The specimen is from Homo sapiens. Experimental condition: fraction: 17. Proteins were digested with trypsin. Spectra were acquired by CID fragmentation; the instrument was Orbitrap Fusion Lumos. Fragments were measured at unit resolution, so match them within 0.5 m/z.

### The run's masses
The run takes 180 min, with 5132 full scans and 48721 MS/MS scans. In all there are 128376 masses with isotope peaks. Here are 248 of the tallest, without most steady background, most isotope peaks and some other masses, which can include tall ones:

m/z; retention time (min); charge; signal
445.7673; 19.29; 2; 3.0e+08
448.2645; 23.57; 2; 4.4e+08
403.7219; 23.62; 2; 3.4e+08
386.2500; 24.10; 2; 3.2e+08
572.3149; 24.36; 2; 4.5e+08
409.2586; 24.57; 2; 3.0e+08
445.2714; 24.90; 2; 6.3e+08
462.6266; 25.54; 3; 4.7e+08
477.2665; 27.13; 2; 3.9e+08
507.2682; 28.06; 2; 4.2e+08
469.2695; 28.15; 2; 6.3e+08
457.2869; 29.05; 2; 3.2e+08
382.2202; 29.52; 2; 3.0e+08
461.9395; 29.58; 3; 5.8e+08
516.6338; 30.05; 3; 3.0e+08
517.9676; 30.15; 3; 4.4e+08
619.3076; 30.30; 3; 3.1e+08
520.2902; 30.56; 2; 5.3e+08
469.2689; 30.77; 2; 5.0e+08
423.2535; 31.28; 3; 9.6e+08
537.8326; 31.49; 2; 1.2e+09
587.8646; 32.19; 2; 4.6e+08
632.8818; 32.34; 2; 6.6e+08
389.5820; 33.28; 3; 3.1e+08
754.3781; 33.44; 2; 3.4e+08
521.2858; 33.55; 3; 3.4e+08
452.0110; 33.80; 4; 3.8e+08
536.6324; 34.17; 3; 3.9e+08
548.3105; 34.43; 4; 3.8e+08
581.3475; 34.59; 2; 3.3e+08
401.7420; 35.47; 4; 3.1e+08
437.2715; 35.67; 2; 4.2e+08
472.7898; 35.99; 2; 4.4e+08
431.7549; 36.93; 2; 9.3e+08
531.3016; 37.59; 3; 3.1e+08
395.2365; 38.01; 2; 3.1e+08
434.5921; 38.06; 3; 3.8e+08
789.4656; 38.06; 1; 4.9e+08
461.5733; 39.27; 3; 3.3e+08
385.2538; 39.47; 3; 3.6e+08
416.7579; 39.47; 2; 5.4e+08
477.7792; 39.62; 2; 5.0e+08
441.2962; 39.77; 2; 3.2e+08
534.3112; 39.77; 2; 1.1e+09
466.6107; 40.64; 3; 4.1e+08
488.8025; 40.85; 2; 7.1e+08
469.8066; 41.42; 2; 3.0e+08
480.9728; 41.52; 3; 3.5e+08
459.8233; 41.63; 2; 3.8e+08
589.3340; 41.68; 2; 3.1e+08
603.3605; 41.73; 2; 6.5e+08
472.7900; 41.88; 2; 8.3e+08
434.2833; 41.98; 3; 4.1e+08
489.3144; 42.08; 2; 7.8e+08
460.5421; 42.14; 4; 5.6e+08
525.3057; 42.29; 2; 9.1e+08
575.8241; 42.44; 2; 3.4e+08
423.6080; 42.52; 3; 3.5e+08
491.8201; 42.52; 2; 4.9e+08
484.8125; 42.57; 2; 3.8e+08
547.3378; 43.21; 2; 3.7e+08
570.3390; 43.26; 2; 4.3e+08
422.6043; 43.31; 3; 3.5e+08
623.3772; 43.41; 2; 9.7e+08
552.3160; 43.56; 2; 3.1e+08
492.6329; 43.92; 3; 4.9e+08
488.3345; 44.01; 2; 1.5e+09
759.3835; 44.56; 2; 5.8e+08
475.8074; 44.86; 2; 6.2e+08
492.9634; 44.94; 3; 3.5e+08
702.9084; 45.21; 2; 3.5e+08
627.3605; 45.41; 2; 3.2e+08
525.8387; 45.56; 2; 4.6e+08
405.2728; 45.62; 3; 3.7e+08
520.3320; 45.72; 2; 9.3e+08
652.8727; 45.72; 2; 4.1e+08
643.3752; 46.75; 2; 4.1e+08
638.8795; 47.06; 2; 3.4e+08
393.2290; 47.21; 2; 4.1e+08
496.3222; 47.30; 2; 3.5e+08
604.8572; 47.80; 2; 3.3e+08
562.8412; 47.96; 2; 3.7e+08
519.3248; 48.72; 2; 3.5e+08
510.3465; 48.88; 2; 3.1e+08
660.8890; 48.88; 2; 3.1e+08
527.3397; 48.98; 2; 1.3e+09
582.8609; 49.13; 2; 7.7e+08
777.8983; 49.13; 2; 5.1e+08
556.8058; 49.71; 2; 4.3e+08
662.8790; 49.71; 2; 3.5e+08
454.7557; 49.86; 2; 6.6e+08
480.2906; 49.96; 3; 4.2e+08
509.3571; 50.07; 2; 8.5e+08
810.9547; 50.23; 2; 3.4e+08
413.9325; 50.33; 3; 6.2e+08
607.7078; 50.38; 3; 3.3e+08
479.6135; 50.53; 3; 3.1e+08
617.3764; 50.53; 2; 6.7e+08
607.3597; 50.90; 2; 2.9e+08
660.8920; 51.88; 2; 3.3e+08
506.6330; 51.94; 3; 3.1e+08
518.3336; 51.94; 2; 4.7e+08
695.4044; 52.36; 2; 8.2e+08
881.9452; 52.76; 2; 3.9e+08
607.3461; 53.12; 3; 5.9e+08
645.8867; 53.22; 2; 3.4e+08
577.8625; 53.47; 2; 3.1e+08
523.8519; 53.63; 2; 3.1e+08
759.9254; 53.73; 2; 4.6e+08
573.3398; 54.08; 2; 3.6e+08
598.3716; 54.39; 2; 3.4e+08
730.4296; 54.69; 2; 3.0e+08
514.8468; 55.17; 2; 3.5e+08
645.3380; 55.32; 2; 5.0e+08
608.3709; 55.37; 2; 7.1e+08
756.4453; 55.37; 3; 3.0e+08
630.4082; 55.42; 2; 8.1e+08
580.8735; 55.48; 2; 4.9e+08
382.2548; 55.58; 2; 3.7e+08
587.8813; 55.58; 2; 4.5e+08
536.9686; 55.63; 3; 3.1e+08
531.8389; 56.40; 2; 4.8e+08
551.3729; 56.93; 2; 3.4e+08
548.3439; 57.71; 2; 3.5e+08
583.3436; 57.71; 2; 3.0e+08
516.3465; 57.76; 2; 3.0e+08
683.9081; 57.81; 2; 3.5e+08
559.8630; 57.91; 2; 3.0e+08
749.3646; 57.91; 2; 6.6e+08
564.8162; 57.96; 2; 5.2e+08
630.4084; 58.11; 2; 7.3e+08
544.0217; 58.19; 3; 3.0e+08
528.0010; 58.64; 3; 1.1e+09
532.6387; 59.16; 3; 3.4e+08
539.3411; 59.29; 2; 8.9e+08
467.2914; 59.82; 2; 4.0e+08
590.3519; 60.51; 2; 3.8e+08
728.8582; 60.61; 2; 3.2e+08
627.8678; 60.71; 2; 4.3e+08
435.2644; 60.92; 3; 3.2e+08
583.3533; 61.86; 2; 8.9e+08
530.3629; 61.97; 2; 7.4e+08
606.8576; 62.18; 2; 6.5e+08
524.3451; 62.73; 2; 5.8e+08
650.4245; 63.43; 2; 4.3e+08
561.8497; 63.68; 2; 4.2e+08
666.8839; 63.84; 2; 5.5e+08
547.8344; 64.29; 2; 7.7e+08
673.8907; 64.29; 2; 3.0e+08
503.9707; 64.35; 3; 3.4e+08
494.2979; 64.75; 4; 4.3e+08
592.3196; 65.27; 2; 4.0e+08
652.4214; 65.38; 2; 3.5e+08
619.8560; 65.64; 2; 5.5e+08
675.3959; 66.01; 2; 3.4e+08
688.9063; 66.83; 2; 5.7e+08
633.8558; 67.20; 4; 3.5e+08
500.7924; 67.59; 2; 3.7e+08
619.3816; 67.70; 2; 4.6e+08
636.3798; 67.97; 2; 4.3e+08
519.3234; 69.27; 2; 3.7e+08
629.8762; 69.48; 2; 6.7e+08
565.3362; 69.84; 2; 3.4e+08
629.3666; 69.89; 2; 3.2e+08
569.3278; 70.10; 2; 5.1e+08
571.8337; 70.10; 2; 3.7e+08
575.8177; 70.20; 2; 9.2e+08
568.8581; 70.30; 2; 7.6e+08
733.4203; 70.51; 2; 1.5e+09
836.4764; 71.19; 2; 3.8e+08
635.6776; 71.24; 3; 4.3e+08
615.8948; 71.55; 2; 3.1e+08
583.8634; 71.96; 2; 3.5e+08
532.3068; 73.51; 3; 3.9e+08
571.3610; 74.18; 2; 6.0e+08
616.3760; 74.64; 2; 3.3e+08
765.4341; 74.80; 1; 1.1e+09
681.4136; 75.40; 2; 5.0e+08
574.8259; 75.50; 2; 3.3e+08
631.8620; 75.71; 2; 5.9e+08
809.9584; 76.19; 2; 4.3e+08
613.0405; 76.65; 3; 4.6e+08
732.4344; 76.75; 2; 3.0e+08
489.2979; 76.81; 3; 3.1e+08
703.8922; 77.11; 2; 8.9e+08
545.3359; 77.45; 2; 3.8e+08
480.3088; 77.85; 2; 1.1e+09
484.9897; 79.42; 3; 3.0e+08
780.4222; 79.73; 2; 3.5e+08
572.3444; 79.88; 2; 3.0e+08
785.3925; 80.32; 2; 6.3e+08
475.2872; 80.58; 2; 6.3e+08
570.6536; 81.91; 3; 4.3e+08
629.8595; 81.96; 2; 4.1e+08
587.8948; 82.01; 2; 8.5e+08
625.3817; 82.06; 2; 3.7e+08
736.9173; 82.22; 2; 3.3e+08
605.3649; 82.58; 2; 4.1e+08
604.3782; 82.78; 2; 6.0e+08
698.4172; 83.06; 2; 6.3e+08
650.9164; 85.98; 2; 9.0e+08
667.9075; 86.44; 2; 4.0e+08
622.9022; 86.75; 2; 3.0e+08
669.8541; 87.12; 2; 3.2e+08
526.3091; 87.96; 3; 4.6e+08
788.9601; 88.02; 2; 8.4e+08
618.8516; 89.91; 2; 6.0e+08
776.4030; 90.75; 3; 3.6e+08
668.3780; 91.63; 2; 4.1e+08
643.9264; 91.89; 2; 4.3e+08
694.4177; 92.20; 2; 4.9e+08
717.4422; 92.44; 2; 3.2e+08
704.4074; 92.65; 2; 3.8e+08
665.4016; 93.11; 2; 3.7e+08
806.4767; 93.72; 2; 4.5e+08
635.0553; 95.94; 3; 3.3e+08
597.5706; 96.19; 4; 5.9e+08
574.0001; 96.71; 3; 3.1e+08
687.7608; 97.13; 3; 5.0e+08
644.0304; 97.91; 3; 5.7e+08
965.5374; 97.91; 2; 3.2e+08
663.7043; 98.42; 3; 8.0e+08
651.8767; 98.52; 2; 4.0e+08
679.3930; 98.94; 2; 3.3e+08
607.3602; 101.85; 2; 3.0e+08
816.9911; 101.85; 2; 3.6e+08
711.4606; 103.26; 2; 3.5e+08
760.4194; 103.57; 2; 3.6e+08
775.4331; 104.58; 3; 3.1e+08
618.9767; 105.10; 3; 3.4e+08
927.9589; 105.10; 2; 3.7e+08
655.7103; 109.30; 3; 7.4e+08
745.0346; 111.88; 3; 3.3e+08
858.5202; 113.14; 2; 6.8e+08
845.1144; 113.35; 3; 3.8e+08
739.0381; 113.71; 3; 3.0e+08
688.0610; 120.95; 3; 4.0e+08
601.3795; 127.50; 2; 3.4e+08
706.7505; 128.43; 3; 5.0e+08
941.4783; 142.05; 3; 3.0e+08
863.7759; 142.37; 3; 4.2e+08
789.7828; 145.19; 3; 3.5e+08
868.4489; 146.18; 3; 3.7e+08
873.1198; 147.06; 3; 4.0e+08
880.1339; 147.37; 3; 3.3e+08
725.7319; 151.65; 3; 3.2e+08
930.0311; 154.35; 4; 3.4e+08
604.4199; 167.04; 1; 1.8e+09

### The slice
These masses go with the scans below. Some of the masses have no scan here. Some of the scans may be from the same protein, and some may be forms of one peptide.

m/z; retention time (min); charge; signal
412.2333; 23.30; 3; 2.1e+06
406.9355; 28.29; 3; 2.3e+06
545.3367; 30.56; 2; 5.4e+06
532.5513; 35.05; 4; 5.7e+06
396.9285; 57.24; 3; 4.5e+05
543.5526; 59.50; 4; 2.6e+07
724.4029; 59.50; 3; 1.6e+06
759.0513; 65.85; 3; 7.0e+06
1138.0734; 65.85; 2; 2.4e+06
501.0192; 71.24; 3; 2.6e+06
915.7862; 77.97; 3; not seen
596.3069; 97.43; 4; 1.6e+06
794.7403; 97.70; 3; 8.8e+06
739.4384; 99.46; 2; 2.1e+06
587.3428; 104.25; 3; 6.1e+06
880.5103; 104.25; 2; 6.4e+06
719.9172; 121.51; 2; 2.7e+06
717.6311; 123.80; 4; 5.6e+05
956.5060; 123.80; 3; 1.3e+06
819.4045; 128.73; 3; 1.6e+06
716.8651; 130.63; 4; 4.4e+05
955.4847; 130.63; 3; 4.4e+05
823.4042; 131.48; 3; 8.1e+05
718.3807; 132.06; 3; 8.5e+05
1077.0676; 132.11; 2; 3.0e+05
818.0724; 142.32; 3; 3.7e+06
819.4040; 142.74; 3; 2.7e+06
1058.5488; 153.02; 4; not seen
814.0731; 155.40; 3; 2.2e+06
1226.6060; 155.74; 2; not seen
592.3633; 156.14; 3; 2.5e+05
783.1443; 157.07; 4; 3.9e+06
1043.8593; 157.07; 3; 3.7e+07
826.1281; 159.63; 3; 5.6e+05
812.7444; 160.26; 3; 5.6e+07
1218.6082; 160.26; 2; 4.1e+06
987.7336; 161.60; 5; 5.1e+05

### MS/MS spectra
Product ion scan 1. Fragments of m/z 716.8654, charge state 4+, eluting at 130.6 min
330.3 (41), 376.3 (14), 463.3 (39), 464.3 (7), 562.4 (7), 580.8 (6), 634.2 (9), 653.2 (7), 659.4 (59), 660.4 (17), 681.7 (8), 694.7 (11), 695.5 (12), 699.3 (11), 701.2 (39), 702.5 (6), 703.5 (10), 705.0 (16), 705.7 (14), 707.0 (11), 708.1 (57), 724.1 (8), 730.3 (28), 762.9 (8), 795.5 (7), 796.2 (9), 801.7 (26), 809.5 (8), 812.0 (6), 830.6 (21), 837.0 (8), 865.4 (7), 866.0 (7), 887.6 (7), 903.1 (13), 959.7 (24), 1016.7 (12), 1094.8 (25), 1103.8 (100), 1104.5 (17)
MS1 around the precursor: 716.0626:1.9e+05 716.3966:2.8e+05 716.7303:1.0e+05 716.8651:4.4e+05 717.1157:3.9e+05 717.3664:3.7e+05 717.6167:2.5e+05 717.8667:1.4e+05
What each peak is:
330.3 y4(2+)
376.3 y1
463.3 y2
464.3 y2 iso1
562.4 y3
659.4 y4
660.4 y4 iso1
903.1 b13(2+)
959.7 b14(2+)
1016.7 b15(2+) or y16-18(2+)
1094.8 b17-18(2+)
1103.8 b17(2+)
Match: (+229.16)-LDFLPEMMVDHC(+57.02)SLNSSPVSK(+229.16) [good]

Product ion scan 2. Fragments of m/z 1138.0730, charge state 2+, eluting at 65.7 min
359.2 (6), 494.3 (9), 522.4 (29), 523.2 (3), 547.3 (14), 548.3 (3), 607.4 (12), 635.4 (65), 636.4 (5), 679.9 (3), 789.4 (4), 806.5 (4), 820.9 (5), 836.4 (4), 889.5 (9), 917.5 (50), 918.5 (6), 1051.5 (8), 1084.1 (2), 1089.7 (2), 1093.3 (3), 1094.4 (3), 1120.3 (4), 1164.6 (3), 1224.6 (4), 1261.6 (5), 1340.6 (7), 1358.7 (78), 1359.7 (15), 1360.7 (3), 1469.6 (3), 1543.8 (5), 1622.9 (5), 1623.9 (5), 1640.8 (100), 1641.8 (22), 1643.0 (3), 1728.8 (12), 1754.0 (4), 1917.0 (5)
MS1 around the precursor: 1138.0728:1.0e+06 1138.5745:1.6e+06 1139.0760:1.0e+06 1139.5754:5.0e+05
What each peak is:
359.2 b1
494.3 a2
522.4 b2
523.2 b2 iso1
547.3 y5
548.3 y5 iso1
607.4 a3
635.4 b3
636.4 b3 iso1
679.9 y13(2+)
789.4 b5
820.9 y16(2+)
836.4 y8
889.5 a6
917.5 b6
918.5 b6 iso1
1051.5 y10
1164.6 y11
1224.6 b9
1261.6 y12
1340.6 y13-18
1358.7 y13
1359.7 y13 iso1
1469.6 y14-17
1543.8 y15
1622.9 y16-18
1623.9 y16-17
1640.8 y16
1641.8 y16 iso1
1728.8 b14
1754.0 y17
1917.0 y18
Match: (+229.16)-EYIPGQPPLSQSSDSSPTR [firm]

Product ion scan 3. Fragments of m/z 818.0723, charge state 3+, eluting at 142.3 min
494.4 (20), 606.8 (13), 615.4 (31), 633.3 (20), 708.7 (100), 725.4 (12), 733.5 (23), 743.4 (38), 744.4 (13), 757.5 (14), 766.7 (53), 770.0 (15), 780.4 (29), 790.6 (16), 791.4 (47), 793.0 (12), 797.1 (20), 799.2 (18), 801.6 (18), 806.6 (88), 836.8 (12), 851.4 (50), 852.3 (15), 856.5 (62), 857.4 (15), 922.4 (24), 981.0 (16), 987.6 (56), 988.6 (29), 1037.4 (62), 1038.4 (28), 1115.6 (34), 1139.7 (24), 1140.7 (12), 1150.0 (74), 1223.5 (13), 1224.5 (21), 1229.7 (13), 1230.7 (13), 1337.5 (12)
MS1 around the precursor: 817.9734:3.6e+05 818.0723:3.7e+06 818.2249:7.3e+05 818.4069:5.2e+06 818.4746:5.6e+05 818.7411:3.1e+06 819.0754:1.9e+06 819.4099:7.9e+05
What each peak is:
494.4 b7(2+)
615.4 b9(2+)
633.3 y5
708.7 b10(2+)
725.4 b5-18
733.5 y12(2+)
743.4 b5
744.4 b5 iso1
780.4 y6
799.2 y13(2+)
801.6 b12(2+)
836.8 b13(2+)
851.4 y7
852.3 y7 iso1
856.5 b6
857.4 b6 iso1
922.4 y8
987.6 b7
988.6 b7 iso1
1037.4 y9
1038.4 y9 iso1
1115.6 b8
1139.7 b18(2+)
1223.5 y10
1229.7 b9
1337.5 y11
Match: (+229.16)-LASEILMQNWDAAM(+15.99)EDLTR [firm]

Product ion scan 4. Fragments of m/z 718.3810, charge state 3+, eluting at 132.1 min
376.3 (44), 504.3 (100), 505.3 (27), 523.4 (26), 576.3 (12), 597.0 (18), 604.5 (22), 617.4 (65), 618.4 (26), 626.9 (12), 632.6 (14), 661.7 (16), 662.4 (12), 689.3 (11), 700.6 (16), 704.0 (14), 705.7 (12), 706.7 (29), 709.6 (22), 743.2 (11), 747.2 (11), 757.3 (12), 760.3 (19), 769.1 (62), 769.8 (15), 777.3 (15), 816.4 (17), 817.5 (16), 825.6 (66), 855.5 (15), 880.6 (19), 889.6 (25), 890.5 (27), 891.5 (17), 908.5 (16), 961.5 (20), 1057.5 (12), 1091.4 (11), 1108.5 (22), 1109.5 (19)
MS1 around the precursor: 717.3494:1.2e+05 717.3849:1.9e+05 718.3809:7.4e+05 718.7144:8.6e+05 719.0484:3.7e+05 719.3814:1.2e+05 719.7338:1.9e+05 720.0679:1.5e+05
What each peak is:
376.3 y1
504.3 y2
505.3 y2 iso1
523.4 y9(2+)
597.0 y10(2+)
617.4 y3
618.4 y3 iso1
626.9 b11(2+)
632.6 y11(2+)
689.3 y12(2+)
760.3 b6-17
769.1 b15(2+)
777.3 b6
825.6 b16(2+)
880.6 b17-18(2+)
889.6 b17(2+)
890.5 b7
891.5 b7 iso1
961.5 b8
1108.5 b9
1109.5 b9 iso1
Match: M(+15.99)WSIENIAFGSGGGLLQK(+229.16) [good]

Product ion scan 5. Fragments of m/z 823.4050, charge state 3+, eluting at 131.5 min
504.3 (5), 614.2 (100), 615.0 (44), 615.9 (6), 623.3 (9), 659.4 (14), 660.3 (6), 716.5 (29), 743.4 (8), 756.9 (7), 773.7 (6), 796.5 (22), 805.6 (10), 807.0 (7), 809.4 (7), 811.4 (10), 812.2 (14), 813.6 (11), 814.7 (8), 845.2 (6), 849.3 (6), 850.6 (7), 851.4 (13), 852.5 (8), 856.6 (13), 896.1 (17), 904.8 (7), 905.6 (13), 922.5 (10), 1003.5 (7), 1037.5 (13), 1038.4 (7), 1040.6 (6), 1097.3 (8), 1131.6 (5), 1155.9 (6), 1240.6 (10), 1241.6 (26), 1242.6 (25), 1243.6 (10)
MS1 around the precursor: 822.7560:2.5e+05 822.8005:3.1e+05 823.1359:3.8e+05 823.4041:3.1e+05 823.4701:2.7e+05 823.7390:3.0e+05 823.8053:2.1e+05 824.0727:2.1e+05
Relative to scan 3, the neutral mass is about 16.00 Da heavier. Shared peaks include scan 3's b5, b6, y7, y8 and y9. Shifted by that mass, divided by the ion's charge: that scan's b7 to 1003.5, b8 to 1131.6, b9(2+) to 623.3, b10(2+) to 716.5, b12(2+) to 809.4.
What each peak is:
504.3 y4
614.2 b9-18(2+)
623.3 b9(2+)
716.5 b10(2+)
743.4 b5
807.0 y13(2+)
809.4 b12(2+)
851.4 y7
852.5 y7 iso1
856.6 b6
922.5 y8
1003.5 b7
1037.5 y9
1038.4 y9 iso1
1040.6 b16(2+)
1131.6 b8
Match: (+229.16)-LASEILM(+15.99)QNWDAAM(+15.99)EDLTR [good]

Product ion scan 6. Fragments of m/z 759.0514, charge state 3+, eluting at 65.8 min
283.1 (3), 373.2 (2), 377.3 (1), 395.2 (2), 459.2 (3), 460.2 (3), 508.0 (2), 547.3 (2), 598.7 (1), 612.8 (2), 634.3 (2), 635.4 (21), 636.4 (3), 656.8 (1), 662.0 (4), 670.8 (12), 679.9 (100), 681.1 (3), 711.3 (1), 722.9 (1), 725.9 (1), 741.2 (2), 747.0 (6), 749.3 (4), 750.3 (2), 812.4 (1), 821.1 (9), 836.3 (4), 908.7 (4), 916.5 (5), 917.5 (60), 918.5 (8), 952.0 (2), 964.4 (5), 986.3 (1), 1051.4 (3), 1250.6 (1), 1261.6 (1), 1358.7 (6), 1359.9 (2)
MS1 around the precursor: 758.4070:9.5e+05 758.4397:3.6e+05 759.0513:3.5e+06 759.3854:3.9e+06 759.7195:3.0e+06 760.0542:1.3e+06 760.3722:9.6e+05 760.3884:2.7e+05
The same neutral mass as scan 2, at another charge and at about the same time. Recurring here: that scan's b6, y5, y8, y10, y12, y13, y13(2+) and y16(2+).
What each peak is:
373.2 y3
459.2 b6(2+)
460.2 y4
547.3 y5
635.4 b3
636.4 b3 iso1
670.8 y13-18(2+)
679.9 y13(2+)
749.3 y7
750.3 y7 iso1
821.1 y16(2+)
836.3 y8
908.7 b15(2+)
917.5 b6
918.5 b6 iso1
964.4 y9
1051.4 y10
1261.6 y12
1358.7 y13
1359.9 y13 iso1
Match: (+229.16)-EYIPGQPPLSQSSDSSPTR [firm]

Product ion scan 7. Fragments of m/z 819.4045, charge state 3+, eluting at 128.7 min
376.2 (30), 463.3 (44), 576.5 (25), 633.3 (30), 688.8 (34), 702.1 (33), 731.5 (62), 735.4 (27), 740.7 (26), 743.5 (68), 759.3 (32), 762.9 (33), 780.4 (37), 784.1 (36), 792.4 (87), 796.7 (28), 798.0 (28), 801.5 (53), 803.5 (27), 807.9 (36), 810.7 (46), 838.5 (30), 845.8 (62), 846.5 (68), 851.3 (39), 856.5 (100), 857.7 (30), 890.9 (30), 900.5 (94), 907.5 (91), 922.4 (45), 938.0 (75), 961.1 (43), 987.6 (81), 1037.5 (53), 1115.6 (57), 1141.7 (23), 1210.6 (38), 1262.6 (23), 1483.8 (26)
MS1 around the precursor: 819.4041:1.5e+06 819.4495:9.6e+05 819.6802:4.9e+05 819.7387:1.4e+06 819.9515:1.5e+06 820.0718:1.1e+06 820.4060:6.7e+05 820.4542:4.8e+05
Compared with scan 3, the neutral mass is about 4.00 Da heavier. The peaks in common include that scan's b6, b7, b8, y5, y6, y7, y8 and y9. Moved by the same mass, divided by the ion's charge: scan 3's b12(2+) to 803.5, b18(2+) to 1141.7, y12(2+) to 735.4.
What each peak is:
633.3 y5
735.4 y12(2+)
743.5 b5
780.4 y6
803.5 b12(2+)
838.5 b6-18
851.3 y7
856.5 b6
922.4 y8
987.6 b7
1037.5 y9
1115.6 b8
1141.7 b18(2+)
Match: (+229.16)-LASEILMQNW(+3.99)DAAM(+15.99)EDLTR [good]

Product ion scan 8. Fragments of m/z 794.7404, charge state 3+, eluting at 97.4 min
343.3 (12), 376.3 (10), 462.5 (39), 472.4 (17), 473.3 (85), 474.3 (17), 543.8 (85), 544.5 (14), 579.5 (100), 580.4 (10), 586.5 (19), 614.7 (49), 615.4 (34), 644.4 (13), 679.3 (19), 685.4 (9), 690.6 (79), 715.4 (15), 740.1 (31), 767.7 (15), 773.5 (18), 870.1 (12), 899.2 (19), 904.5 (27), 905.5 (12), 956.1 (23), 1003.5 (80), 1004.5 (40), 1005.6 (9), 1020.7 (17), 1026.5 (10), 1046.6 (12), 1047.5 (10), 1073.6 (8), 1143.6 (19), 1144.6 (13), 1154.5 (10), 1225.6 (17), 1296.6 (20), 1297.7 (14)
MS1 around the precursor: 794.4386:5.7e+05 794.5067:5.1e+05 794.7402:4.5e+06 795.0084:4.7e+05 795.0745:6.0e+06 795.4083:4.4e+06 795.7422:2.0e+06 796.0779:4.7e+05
What each peak is:
343.3 b1
376.3 y1
462.5 y6(2+)
472.4 b2
473.3 y2
474.3 y2 iso1
543.8 y7(2+)
579.5 y8(2+)
586.5 y3
614.7 y9(2+)
644.4 b4
690.6 y10(2+)
715.4 y4
740.1 y11(2+)
870.1 y13(2+)
899.2 b14(2+)
904.5 b6
956.1 y15(2+)
1003.5 b7
1004.5 b7 iso1
1020.7 y16(2+)
1154.5 b8
1225.6 b9
1296.6 b10
1297.7 b10 iso1
Match: (+229.16)-IEGDM(+15.99)IVC(+47.98)AAYAHELPK(+229.16) [good]

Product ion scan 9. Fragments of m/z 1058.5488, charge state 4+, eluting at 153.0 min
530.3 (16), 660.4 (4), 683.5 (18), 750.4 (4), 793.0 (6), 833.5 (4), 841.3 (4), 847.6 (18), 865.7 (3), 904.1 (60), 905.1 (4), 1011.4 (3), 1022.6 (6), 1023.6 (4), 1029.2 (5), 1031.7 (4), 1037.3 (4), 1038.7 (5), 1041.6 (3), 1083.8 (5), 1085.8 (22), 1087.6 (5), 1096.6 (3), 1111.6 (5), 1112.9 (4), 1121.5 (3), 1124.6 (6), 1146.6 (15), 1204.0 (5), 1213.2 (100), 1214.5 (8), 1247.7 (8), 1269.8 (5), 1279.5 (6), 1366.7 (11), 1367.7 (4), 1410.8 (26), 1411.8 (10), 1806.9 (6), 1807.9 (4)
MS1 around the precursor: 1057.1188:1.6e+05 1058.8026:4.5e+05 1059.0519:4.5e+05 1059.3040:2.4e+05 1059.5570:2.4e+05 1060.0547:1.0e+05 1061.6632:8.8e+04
What each peak is:
530.3 y8(2+)
683.5 b4
750.4 y5
793.0 y13(2+)
847.6 y6-18 or b12(2+)
865.7 y6
904.1 b13(2+)
1037.3 y18(2+)
1041.6 y8-18
1085.8 y19(2+)
1087.6 b8
1121.5 y20(2+)
1146.6 y9
1213.2 y22(2+)
1247.7 b9
1269.8 y23(2+)
1410.8 b10
1411.8 b10 iso1
1806.9 b13
1807.9 b13 iso1
Match: (+229.16)-NIPEPPPIC(+57.02)YPWLPSAPSAMAQPVEISPPDSSLSK(+229.16) [good]

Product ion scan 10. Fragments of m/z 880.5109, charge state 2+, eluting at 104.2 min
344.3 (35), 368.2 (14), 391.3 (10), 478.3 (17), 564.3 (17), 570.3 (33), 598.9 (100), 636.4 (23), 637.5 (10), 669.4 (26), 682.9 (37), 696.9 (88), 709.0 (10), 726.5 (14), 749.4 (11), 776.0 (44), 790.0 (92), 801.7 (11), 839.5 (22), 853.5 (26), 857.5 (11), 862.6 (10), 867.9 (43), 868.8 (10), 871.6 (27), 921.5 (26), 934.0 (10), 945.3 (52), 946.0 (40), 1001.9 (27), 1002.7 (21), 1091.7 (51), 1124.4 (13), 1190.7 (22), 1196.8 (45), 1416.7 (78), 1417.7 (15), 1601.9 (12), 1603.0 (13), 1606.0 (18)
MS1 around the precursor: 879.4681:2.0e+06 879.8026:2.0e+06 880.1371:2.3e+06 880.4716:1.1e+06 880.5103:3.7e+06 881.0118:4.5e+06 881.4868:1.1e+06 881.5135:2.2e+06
What each peak is:
344.3 b1
368.2 y2
564.3 y4
570.3 b3
598.9 b7(2+)
669.4 b4
696.9 b9(2+)
709.0 y10(2+)
726.5 b5
790.0 b10(2+)
839.5 b6
871.6 precursor-18(2+)
921.5 y5
1091.7 y7
1190.7 y8
1196.8 b7
1416.7 y10
1417.7 y10 iso1
Match: (+229.16)-NPEVGLK(+229.16)PVWY [firm]

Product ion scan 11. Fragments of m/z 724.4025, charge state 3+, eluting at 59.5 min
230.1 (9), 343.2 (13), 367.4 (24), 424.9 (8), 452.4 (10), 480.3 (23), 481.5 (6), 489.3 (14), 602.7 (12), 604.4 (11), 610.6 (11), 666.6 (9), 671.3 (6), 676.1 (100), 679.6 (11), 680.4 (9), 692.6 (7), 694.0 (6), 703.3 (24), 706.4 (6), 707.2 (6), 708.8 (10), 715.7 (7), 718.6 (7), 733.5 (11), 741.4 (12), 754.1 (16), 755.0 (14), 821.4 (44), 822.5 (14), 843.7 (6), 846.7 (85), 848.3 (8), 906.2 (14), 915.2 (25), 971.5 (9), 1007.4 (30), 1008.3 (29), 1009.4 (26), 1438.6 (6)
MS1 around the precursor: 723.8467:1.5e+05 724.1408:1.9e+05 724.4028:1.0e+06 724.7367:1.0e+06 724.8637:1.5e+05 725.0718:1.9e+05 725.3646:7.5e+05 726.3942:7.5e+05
What each peak is:
343.2 b1
367.4 y2(2+)
424.9 y3(2+)
452.4 a2
480.3 b2
489.3 y4(2+) or y8(3+)
602.7 y6(2+)
610.6 y11(3+)
676.1 y7(2+)
706.4 b4
715.7 y2-18
718.6 precursor-18(3+)
733.5 y2 or y8(2+)
821.4 b5
822.5 b5 iso1
846.7 y10(2+)
906.2 y11-18(2+)
915.2 y11(2+)
1438.6 b10
Match: (+229.16)-LHPEDFPEEDK(+229.16)K(+229.16) [firm]

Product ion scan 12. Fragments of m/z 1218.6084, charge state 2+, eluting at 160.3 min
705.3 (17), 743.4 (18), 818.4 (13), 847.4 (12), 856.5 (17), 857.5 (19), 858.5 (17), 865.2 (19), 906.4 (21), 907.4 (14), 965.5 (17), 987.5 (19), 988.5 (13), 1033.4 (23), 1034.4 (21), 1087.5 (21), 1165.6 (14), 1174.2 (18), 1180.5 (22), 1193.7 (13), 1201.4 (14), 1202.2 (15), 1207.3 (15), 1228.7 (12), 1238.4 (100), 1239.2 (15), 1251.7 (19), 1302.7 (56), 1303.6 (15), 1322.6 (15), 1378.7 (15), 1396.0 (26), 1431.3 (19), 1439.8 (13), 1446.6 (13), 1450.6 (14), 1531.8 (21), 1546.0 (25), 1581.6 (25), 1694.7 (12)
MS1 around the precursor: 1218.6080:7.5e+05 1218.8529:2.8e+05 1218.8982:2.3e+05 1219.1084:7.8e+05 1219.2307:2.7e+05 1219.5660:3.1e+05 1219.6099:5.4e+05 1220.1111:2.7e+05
Compared with scan 3, the neutral mass is about 15.99 Da lighter. Shared peaks include that scan's b5, b6 and b7. Moved by the same mass: that scan's y8 to 906.4, y10 to 1207.3.
What each peak is:
743.4 b5
818.4 y7-17
847.4 y14(2+)
856.5 b6
906.4 y8
907.4 y8 iso1
987.5 b7
988.5 b7 iso1
1087.5 a8
1207.3 y10
Match: (+229.16)-LASEILMQNWDAAMEDLTR [good]

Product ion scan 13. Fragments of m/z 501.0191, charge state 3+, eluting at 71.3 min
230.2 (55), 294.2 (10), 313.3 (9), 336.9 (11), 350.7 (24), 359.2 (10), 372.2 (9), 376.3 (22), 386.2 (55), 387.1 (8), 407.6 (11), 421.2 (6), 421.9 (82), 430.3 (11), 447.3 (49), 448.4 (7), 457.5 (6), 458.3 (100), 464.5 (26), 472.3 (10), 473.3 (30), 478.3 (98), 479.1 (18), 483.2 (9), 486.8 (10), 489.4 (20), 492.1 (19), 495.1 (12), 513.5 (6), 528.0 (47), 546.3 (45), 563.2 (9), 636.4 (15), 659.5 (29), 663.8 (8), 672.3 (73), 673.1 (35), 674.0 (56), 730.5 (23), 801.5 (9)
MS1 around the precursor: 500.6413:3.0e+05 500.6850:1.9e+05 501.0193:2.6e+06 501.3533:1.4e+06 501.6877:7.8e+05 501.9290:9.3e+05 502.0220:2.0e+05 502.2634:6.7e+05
What each peak is:
359.2 y1-17
376.3 y1
430.3 y2-17
447.3 y2
448.4 y2 iso1
495.1 precursor-18(3+)
528.0 b5(2+)
563.2 b6(2+)
Match: (+229.16)-QK(+229.16)IIIAK(+229.16) [tentative]; else (+229.16)-LAAK(+229.16)LGLK(+229.16) [speculative]

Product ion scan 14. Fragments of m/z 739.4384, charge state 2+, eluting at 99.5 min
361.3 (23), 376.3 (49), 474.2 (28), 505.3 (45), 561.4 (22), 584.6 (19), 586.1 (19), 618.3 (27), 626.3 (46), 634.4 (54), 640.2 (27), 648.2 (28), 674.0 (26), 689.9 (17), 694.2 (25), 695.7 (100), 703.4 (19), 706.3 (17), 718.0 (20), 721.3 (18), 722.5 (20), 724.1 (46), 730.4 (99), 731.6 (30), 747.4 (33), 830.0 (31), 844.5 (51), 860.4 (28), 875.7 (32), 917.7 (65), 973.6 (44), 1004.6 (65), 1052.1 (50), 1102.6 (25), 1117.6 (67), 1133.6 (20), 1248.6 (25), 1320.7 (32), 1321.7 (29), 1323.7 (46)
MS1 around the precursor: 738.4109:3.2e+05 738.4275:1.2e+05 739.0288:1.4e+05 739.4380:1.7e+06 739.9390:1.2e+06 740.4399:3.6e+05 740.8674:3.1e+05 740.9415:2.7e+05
What each peak is:
361.3 b1
376.3 y1
474.2 b2
505.3 y2
561.4 b3
618.3 b4
634.4 y3
703.4 a5
730.4 precursor-18(2+)
747.4 y4
844.5 b6
860.4 y5
917.7 y6
973.6 b7
1004.6 y7
1102.6 b8
1117.6 y8
Match: (+229.16)-MLSGLIEEK(+229.16) [firm]

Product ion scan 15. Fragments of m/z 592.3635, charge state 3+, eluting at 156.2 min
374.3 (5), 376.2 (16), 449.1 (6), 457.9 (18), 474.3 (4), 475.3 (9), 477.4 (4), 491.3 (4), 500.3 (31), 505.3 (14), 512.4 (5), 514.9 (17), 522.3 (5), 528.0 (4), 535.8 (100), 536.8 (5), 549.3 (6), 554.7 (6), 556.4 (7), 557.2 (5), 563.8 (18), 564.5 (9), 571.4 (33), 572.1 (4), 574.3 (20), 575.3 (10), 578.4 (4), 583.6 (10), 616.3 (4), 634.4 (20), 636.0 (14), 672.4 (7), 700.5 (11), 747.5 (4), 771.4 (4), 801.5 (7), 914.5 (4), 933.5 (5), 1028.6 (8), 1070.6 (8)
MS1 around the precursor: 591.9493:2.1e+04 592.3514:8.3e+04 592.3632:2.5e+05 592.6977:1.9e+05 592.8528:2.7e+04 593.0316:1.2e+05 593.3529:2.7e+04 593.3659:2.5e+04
Relative to scan 14, this peptide measures about 297.21 Da heavier. The peaks in common include that scan's y1, y2, y3 and y4. Moved by the same mass: that scan's b2 to 771.4 (b5 here).
What each peak is:
374.3 y4(2+)
376.2 y1
505.3 y2
514.9 b8(2+)
571.4 b9(2+)
634.4 y3
636.0 b10(2+)
700.5 b11(2+)
747.5 y4
771.4 b5
1028.6 b8
Match: (+229.16)-LALMLSGLIEEK(+229.16) [good]

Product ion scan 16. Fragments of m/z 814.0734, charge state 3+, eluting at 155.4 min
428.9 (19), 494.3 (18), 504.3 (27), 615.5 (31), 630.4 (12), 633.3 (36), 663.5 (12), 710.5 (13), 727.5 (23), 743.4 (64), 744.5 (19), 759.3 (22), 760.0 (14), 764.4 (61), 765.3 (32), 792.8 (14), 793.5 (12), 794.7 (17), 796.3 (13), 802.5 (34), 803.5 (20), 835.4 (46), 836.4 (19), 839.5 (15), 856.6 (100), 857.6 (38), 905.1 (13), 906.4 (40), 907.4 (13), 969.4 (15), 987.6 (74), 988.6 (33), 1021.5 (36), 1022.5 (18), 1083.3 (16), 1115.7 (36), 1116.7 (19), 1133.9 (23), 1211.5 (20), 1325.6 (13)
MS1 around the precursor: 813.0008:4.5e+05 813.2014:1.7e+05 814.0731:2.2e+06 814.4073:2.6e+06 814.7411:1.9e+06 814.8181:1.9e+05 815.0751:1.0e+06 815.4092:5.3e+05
Relative to scan 12, the neutral mass is about 4.00 Da heavier. The peaks in common include that scan's b5, b6, b7 and y8. Moved by the same mass: that scan's y10 to 1211.5.
What each peak is:
428.9 b6(2+)
494.3 b7(2+)
504.3 y4
615.5 b9(2+)
630.4 b4
633.3 y5
663.5 y11(2+)
710.5 b10(2+)
727.5 y12(2+)
743.4 b5
744.5 b5 iso1
764.4 y6
765.3 y6 iso1
792.8 y13(2+)
794.7 b12-18(2+)
835.4 y7
836.4 y7 iso1
856.6 b6
857.6 b6 iso1
906.4 y8
907.4 y8 iso1
987.6 b7
988.6 b7 iso1
1021.5 y9
1022.5 y9 iso1
1083.3 b17(2+)
1115.7 b8
1116.7 b8 iso1
1133.9 b18(2+)
1211.5 y10
1325.6 y11
Match: (+229.16)-LASEILMQNW(+3.99)DAAMEDLTR [good]

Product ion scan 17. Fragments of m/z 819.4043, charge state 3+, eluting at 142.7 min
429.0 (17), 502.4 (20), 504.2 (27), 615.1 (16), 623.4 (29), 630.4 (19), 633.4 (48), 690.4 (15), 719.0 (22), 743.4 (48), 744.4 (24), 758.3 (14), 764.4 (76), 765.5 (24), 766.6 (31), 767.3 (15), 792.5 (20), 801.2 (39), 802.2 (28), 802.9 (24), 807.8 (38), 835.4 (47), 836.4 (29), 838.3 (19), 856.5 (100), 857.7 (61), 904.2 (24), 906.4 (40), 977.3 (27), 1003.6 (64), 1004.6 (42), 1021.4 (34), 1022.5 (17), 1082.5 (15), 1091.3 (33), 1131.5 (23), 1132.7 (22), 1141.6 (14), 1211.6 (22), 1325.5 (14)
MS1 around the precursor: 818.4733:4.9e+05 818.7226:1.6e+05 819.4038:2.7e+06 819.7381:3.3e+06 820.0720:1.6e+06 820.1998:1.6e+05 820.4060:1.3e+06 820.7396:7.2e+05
The same precursor as scan 7, but 14 min later. A modification may sit on another residue here, which would move the fragments between the two sites. The peaks in common include that scan's b5, b6, b18(2+) and y5.
What each peak is:
429.0 b6(2+)
502.4 y9-18(2+) or b7(2+)
504.2 y4
623.4 b9(2+)
630.4 b4
633.4 y5
743.4 b5
744.4 b5 iso1
764.4 y6
765.5 y6 iso1
801.2 y13(2+)
802.9 b12-18(2+) or b12-17(2+)
835.4 y7
836.4 y7 iso1
856.5 b6
857.7 b6 iso1
906.4 y8
977.3 b15(2+)
1003.6 b7
1004.6 b7 iso1
1021.4 y9
1022.5 y9 iso1
1082.5 b17-18(2+) or b17-17(2+)
1091.3 b17(2+)
1131.5 b8
1141.6 b18(2+)
1211.6 y10
1325.5 y11
Match: (+229.16)-LASEILM(+15.99)QNW(+3.99)DAAMEDLTR [good]

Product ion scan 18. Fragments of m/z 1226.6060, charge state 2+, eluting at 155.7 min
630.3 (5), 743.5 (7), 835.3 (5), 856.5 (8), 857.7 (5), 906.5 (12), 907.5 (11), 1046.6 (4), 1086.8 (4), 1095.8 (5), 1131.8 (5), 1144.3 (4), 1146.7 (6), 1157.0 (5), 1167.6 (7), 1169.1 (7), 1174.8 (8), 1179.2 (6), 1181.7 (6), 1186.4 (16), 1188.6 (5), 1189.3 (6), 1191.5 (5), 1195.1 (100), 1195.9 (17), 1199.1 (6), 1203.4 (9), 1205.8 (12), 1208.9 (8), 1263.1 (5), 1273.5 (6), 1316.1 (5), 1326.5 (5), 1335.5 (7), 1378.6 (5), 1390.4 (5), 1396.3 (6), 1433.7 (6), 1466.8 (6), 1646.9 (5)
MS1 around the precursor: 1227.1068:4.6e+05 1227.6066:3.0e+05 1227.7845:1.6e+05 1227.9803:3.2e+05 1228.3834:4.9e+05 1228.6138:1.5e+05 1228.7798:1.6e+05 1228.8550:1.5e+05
Compared with scan 5, this peptide measures about 16.00 Da lighter. Recurring here: that scan's b5, b6 and b8. Moved by the same mass: that scan's y7 to 835.3, y8 to 906.5.
What each peak is:
630.3 b4
743.5 b5
835.3 y7
856.5 b6
857.7 b6 iso1
906.5 y8
1131.8 b8
Match: (+229.16)-LASEILM(+15.99)QNWDAAMEDLTR [good]

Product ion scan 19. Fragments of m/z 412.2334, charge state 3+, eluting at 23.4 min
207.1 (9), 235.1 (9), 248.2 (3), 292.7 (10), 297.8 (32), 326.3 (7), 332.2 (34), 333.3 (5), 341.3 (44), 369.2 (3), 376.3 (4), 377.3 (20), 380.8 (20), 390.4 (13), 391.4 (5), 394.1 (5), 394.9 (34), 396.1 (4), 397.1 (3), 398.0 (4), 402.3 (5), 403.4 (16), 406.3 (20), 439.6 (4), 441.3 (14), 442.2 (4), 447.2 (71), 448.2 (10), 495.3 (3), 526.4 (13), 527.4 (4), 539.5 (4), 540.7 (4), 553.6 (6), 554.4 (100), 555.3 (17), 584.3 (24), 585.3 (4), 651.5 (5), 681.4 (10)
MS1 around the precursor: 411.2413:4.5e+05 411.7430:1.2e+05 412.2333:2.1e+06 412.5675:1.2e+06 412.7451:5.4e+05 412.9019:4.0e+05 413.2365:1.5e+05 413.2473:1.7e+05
What each peak is:
292.7 y6(2+)
326.3 b5(2+)
332.2 y7-18(2+)
341.3 y7(2+)
390.4 y4
391.4 y4 iso1
394.9 b6(2+)
398.0 y8(2+)
406.3 precursor-18(3+)
441.3 b3
442.2 b3 iso1
447.2 y5
448.2 y5 iso1
526.4 a4
554.4 b4
555.3 b4 iso1
584.3 y6
585.3 y6 iso1
651.5 b5
681.4 y7
Match: (+229.16)-GPGLPHGGTGR [firm]

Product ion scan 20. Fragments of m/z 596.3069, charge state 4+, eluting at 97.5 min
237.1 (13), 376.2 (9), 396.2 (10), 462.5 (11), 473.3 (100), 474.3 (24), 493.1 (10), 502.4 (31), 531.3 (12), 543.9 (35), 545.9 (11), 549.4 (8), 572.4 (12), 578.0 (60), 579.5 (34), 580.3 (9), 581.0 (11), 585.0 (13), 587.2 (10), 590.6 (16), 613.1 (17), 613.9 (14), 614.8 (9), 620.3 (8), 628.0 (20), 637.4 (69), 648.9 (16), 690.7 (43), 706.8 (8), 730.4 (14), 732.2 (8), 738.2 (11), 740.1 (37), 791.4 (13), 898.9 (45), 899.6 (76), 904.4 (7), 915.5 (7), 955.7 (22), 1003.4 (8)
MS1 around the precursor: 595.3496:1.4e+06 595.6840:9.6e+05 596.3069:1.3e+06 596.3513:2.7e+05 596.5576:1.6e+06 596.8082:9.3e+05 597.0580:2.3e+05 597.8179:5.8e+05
The same neutral mass as scan 8, at another charge and at about the same time. Recurring here: scan 8's b14(2+), y1, y2, y6(2+), y7(2+), y8(2+), y10(2+) and y11(2+).
What each peak is:
237.1 y2(2+) or b2(2+)
376.2 y1
462.5 y6(2+)
473.3 y2
474.3 y2 iso1
502.4 b7(2+)
531.3 y12(3+)
543.9 y7(2+)
578.0 b8(2+)
579.5 y8(2+)
648.9 b10(2+)
690.7 y10(2+)
730.4 b11(2+)
740.1 y11(2+)
791.4 b5
898.9 b14(2+)
904.4 b6
955.7 b15(2+)
1003.4 b7
Match: (+229.16)-IEGDM(+15.99)IVC(+47.98)AAYAHELPK(+229.16) [good]

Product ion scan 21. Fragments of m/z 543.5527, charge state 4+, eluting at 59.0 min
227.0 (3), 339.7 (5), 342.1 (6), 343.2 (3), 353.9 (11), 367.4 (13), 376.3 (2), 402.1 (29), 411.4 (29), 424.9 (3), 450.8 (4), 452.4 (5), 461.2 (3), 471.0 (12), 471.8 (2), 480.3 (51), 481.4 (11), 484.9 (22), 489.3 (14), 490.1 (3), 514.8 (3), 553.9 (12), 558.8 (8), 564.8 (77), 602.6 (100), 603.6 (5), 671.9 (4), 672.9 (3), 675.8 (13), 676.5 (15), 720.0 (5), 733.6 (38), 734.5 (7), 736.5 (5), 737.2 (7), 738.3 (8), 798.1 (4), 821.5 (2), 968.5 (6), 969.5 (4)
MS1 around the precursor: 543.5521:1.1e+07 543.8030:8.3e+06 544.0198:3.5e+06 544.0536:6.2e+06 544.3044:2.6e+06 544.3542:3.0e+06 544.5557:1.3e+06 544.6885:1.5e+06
The same neutral mass as scan 11, at another charge and at about the same time. Recurring here: scan 11's b2, b5, y2(2+), y3(2+), y6(2+) and y7(2+).
What each peak is:
353.9 b4(2+)
367.4 y2(2+)
376.3 y1
402.1 y6(3+)
411.4 b5(2+)
424.9 y3(2+)
452.4 a2
480.3 b2
481.4 b2 iso1
484.9 b6(2+)
489.3 y4(2+) or y8(3+)
553.9 y5(2+)
558.8 y10-18(3+)
564.8 y10(3+)
602.6 y6(2+)
675.8 y7(2+)
720.0 b10(2+)
733.6 y2 or y8(2+)
798.1 y9(2+)
821.5 b5
968.5 b6
969.5 b6 iso1
Match: (+229.16)-LHPEDFPEEDK(+229.16)K(+229.16) [firm]

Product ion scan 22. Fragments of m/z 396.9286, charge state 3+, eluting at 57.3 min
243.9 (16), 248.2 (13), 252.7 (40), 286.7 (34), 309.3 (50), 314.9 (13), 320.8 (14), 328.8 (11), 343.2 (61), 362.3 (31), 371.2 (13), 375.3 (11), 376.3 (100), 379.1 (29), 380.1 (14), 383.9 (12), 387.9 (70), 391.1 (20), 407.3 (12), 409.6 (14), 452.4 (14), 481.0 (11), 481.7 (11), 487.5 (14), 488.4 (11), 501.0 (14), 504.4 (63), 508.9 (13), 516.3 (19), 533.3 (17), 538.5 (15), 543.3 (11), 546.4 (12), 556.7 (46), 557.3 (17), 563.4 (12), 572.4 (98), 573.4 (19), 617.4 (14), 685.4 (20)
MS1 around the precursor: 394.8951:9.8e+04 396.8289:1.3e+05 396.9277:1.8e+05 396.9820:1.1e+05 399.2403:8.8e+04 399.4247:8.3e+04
What each peak is:
252.7 y3(2+)
309.3 y4(2+)
343.2 b4(2+)
376.3 y1
391.1 precursor-18(3+)
407.3 b6(2+) or y6-18(2+)
504.4 y3
572.4 b3
573.4 b3 iso1
617.4 y4
685.4 b4
Match: (+229.16)-QTLLGAK(+229.16) [tentative]; else (+229.16)-AAVTIQK(+229.16) [speculative]

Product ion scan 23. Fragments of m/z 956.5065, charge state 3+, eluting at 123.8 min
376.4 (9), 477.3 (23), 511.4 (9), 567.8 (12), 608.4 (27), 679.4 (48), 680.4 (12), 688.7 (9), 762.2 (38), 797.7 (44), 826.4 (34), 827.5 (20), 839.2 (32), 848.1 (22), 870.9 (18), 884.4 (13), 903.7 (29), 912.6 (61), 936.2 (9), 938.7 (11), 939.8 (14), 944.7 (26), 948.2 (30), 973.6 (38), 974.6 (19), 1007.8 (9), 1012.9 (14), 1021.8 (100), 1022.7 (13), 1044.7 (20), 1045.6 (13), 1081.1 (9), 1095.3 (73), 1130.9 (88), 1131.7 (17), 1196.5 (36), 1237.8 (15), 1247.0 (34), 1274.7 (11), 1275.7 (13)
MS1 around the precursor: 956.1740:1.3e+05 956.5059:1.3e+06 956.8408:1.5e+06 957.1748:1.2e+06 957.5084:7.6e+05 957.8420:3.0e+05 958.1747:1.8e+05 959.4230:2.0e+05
What each peak is:
376.4 y1
477.3 y2
511.4 b7(2+)
567.8 b8(2+)
608.4 y3
679.4 y4
680.4 y4 iso1
762.2 b12(2+)
797.7 b13(2+)
826.4 y5
827.5 y5 iso1
839.2 y13(2+)
848.1 b14(2+)
884.4 b6
903.7 b15-18(2+)
912.6 b15(2+)
948.2 b16(2+)
973.6 y6
974.6 y6 iso1
1021.8 b17(2+)
1044.7 y7
1045.6 y7 iso1
1095.3 b18(2+)
1130.9 b19(2+)
1196.5 b20(2+)
1237.8 b21-18(2+)
1247.0 b21(2+)
1274.7 y9
1275.7 b10-17
Match: (+229.16)-LINQGEHLGTTEATEAFFAMTK(+229.16) [firm]

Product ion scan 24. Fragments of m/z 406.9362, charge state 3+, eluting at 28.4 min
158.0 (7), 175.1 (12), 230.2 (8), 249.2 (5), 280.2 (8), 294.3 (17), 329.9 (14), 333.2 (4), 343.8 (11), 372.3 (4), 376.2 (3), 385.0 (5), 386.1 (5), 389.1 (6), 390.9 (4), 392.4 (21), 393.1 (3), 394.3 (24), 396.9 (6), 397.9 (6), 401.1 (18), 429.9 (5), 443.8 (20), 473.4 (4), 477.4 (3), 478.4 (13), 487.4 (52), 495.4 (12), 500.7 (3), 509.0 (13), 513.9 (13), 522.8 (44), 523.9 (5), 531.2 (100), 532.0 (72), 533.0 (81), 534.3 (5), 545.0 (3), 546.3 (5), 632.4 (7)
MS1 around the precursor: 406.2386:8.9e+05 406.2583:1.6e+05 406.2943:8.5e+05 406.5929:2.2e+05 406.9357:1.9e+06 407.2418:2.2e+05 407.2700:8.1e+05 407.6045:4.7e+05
What each peak is:
175.1 y1
294.3 b1(2+)
333.2 y3
343.8 b2(2+)
394.3 b3(2+)
401.1 precursor-18(3+)
443.8 b4(2+)
478.4 b5-18(2+)
487.4 b5(2+)
513.9 b6-18(2+)
522.8 b6(2+)
533.0 y5
632.4 y6
Match: (+229.16)-K(+229.16)VTVSAR [firm]

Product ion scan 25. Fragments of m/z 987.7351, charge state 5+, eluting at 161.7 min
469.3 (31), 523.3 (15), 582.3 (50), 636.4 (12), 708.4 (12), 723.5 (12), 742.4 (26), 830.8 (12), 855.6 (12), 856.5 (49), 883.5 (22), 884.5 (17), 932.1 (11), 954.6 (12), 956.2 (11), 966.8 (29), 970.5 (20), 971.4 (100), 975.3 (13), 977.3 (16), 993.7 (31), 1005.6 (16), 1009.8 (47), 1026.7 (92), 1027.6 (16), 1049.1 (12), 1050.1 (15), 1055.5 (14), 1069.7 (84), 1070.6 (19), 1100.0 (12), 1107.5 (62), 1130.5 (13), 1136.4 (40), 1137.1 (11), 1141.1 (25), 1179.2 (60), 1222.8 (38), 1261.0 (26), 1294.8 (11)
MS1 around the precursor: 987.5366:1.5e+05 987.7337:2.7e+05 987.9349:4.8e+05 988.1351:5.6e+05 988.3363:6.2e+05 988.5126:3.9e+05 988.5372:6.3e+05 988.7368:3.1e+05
What each peak is: -
Match: not identified

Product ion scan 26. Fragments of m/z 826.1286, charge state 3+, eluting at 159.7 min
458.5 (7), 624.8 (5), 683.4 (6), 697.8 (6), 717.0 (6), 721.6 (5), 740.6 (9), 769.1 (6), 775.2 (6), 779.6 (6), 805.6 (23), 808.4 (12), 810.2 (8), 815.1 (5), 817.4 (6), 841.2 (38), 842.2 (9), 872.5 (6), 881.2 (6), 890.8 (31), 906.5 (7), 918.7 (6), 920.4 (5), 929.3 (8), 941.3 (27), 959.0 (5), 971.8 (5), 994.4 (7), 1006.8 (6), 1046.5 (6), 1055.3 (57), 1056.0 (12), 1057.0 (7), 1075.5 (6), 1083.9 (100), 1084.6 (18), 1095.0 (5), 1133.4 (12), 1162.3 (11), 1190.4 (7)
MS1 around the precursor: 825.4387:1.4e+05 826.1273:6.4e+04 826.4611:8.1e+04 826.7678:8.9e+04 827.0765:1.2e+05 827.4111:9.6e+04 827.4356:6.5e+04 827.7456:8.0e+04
What each peak is: -
Match: unknown

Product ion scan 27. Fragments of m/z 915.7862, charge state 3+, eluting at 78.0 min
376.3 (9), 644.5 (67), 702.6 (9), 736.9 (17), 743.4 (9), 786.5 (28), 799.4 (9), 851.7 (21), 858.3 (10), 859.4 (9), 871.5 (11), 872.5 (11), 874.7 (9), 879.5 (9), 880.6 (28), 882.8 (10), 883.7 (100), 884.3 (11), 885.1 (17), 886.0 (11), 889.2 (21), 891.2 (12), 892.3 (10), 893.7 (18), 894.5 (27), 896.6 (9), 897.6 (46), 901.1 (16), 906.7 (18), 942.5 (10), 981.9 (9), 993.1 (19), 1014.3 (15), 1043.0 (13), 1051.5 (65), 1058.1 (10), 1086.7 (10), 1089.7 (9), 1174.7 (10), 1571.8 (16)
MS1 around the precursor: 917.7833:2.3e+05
What each peak is:
376.3 y1
644.5 y4
736.9 b10(2+)
743.4 y5
786.5 b11(2+)
885.1 b13-18(2+)
942.5 y7-17
993.1 b15-18(2+)
1051.5 b16(2+)
1174.7 y9
1571.8 b11
Match: (+229.16)-VFAEDQDM(+15.99)QYVSQSEVPNGK(+229.16) [good]

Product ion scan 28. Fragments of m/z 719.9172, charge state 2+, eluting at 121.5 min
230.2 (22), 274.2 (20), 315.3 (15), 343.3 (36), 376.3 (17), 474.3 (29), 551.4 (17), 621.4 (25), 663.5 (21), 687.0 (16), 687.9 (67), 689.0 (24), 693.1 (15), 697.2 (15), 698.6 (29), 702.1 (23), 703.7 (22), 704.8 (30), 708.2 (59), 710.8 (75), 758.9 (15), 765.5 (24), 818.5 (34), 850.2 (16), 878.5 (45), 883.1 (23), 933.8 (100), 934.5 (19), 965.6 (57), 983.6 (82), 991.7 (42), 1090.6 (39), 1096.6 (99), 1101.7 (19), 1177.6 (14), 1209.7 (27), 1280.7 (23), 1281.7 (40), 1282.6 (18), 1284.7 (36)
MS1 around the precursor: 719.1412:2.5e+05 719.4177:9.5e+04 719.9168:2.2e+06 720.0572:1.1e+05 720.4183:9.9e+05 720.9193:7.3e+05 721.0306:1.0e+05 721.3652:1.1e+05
What each peak is:
315.3 a1
343.3 b1
474.3 b2
621.4 b3
708.2 b4
710.8 precursor-18(2+)
765.5 b5
818.5 y8
878.5 b6
965.6 y9
991.7 b7
1090.6 b8
1096.6 y10
1177.6 b9
Match: (+229.16)-LMFSGLLVSSR [firm]

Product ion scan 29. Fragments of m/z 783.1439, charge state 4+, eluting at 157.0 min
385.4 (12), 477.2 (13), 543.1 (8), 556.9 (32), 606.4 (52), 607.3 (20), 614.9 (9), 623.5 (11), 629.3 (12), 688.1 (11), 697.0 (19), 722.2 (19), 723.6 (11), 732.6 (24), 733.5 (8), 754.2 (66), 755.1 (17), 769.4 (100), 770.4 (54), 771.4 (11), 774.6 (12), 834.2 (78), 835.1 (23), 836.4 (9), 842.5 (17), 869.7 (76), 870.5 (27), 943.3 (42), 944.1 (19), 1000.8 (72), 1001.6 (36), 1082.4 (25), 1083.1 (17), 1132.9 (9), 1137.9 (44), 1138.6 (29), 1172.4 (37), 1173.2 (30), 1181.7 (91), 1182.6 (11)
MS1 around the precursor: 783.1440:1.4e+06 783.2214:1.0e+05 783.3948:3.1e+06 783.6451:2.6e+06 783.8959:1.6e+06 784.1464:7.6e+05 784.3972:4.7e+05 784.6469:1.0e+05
What each peak is:
385.4 b4(2+)
606.4 b3
607.3 b3 iso1
629.3 y17(3+)
732.6 b10(2+)
754.2 y14(2+)
769.4 b4
770.4 b4 iso1
834.2 y15(2+)
869.7 y16(2+)
943.3 y17(2+)
1000.8 y18(2+)
1082.4 y19(2+) or y10
1132.9 y20(2+)
Match: (+229.16)-YNVYPTYDFAC(+57.02)PIVDSIEGVTHALR [good]

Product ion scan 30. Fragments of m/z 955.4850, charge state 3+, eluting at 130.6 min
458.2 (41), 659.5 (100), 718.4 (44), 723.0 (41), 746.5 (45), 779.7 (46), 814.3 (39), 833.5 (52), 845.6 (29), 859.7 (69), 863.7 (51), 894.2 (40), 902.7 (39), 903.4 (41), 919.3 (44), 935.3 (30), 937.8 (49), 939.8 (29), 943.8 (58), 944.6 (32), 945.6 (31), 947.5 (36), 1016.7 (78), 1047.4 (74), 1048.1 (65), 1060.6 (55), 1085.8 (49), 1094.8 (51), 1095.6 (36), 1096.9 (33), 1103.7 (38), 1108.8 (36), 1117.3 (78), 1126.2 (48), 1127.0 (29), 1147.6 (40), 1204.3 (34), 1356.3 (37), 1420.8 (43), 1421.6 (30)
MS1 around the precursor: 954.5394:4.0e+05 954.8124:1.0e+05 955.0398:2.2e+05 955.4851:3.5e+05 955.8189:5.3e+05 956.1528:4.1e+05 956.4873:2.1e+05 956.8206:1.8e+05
Same neutral mass as scan 1, in a different charge state and at about the same time. Shared peaks include that scan's b13(2+), b17(2+) and y4.
What each peak is:
458.2 b2
659.5 y4
718.4 b4
723.0 y11(2+)
746.5 y5
779.7 b11(2+)
833.5 y6
859.7 b12(2+)
902.7 b13(2+)
947.5 y7
1016.7 b15(2+)
1060.6 y8
1103.7 b17(2+)
1147.6 y9
1204.3 y19(2+)
1420.8 b10
1421.6 b10 iso1
Match: (+229.16)-LDFLPEMMVDHC(+57.02)SLNSSPVSK(+229.16) [firm]

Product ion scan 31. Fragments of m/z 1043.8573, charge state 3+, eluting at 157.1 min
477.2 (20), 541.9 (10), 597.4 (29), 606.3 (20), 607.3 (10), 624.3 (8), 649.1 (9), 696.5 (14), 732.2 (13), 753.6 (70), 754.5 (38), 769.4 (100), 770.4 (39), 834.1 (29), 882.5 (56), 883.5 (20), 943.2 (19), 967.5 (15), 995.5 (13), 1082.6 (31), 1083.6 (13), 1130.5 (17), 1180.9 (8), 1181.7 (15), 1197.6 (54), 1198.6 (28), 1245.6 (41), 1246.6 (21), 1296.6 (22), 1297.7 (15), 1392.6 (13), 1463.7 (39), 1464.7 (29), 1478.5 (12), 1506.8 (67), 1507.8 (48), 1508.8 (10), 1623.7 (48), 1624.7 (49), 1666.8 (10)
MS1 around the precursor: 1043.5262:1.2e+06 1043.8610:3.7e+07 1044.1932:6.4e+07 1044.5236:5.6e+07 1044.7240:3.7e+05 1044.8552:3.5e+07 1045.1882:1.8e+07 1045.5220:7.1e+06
Same neutral mass as scan 29, in a different charge state and at about the same time. Recurring here: scan 29's b3, b4, y15(2+) and y17(2+).
What each peak is:
541.9 y10(2+)
597.4 y5
606.3 b3
607.3 b3 iso1
649.1 y12(2+)
696.5 y6
753.6 y7 or y14(2+)
769.4 b4
770.4 b4 iso1
834.1 y15(2+)
882.5 y8
883.5 y8 iso1
943.2 y17(2+)
967.5 b6
995.5 y9
1082.6 y10
1083.6 y10 iso1
1130.5 b7
1180.9 y21(2+)
1197.6 y11
1198.6 y11 iso1
1245.6 b8
1246.6 b8 iso1
1296.6 y12
1297.7 y12 iso1
1392.6 b9
1463.7 b10
1464.7 b10 iso1
1478.5 b24(2+)
1506.8 y14
1507.8 y14 iso1
1623.7 b11
1624.7 b11 iso1
1666.8 y15
Match: (+229.16)-YNVYPTYDFAC(+57.02)PIVDSIEGVTHALR [firm]

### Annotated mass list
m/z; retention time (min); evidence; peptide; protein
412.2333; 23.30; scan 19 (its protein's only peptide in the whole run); (+229.16)-GPGLPHGGTGR; C6orf132 (rests on one peptide)
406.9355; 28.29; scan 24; (+229.16)-K(+229.16)VTVSAR; NCAPG
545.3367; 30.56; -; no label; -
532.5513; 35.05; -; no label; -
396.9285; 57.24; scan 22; (+229.16)-QTLLGAK(+229.16) (uncertain); ARHGAP21, if the peptide is right
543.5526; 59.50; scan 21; (+229.16)-LHPEDFPEEDK(+229.16)K(+229.16); NDUFC2
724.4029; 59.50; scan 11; (+229.16)-LHPEDFPEEDK(+229.16)K(+229.16); NDUFC2
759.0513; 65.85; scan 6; (+229.16)-EYIPGQPPLSQSSDSSPTR; EPRS1
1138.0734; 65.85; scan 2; (+229.16)-EYIPGQPPLSQSSDSSPTR; EPRS1
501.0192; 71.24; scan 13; (+229.16)-QK(+229.16)IIIAK(+229.16) (uncertain); ARHGAP21, if the peptide is right
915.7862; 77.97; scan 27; (+229.16)-VFAEDQDM(+15.99)QYVSQSEVPNGK(+229.16); SMARCAD1
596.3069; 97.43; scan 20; (+229.16)-IEGDM(+15.99)IVC(+47.98)AAYAHELPK(+229.16); RPL5
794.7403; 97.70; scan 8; (+229.16)-IEGDM(+15.99)IVC(+47.98)AAYAHELPK(+229.16); RPL5
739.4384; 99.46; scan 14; (+229.16)-MLSGLIEEK(+229.16); MIA2
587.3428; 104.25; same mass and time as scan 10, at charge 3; (+229.16)-NPEVGLK(+229.16)PVWY; EPRS1
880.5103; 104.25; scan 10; (+229.16)-NPEVGLK(+229.16)PVWY; EPRS1
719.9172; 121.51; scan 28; (+229.16)-LMFSGLLVSSR; NCAPG
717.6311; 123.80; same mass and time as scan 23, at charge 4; (+229.16)-LINQGEHLGTTEATEAFFAMTK(+229.16); COPG1
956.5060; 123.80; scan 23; (+229.16)-LINQGEHLGTTEATEAFFAMTK(+229.16); COPG1
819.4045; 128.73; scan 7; (+229.16)-LASEILMQNW(+3.99)DAAM(+15.99)EDLTR; EIF3E
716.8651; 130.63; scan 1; (+229.16)-LDFLPEMMVDHC(+57.02)SLNSSPVSK(+229.16); CELF1
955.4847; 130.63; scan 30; (+229.16)-LDFLPEMMVDHC(+57.02)SLNSSPVSK(+229.16); CELF1
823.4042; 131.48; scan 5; (+229.16)-LASEILM(+15.99)QNWDAAM(+15.99)EDLTR; EIF3E
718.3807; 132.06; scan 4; M(+15.99)WSIENIAFGSGGGLLQK(+229.16); NAMPT
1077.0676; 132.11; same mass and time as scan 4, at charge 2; M(+15.99)WSIENIAFGSGGGLLQK(+229.16); NAMPT
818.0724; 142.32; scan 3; (+229.16)-LASEILMQNWDAAM(+15.99)EDLTR; EIF3E
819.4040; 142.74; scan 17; (+229.16)-LASEILM(+15.99)QNW(+3.99)DAAMEDLTR; EIF3E
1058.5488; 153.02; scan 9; (+229.16)-NIPEPPPIC(+57.02)YPWLPSAPSAMAQPVEISPPDSSLSK(+229.16); ARHGAP21
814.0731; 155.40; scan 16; (+229.16)-LASEILMQNW(+3.99)DAAMEDLTR; EIF3E
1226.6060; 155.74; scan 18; (+229.16)-LASEILM(+15.99)QNWDAAMEDLTR; EIF3E
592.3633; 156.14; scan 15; (+229.16)-LALMLSGLIEEK(+229.16); MIA2
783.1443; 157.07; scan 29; (+229.16)-YNVYPTYDFAC(+57.02)PIVDSIEGVTHALR; EPRS1
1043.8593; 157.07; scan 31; (+229.16)-YNVYPTYDFAC(+57.02)PIVDSIEGVTHALR; EPRS1
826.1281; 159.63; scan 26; no label; -
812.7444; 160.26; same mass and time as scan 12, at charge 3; (+229.16)-LASEILMQNWDAAMEDLTR; EIF3E
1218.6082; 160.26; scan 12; (+229.16)-LASEILMQNWDAAMEDLTR; EIF3E
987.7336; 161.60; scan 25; no label; -

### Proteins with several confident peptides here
- Scans 2, 6, 10, 29 and 31: 3 peptides of Bifunctional glutamate/proline--tRNA ligase (EPRS1, P07814). These scans cover residues 371-395, 536-546 and 871-889 of its 1512 residues.
- Scans 14 and 15: 2 peptides of Melanoma inhibitory activity protein 2 (MIA2, Q96PC5). These scans cover residues 686-697 of its 1412 residues.
- Scans 24 and 28: 2 peptides of Condensin complex subunit 3 (NCAPG, Q9BPX3). These scans cover residues 718-728 and 955-961 of its 1015 residues.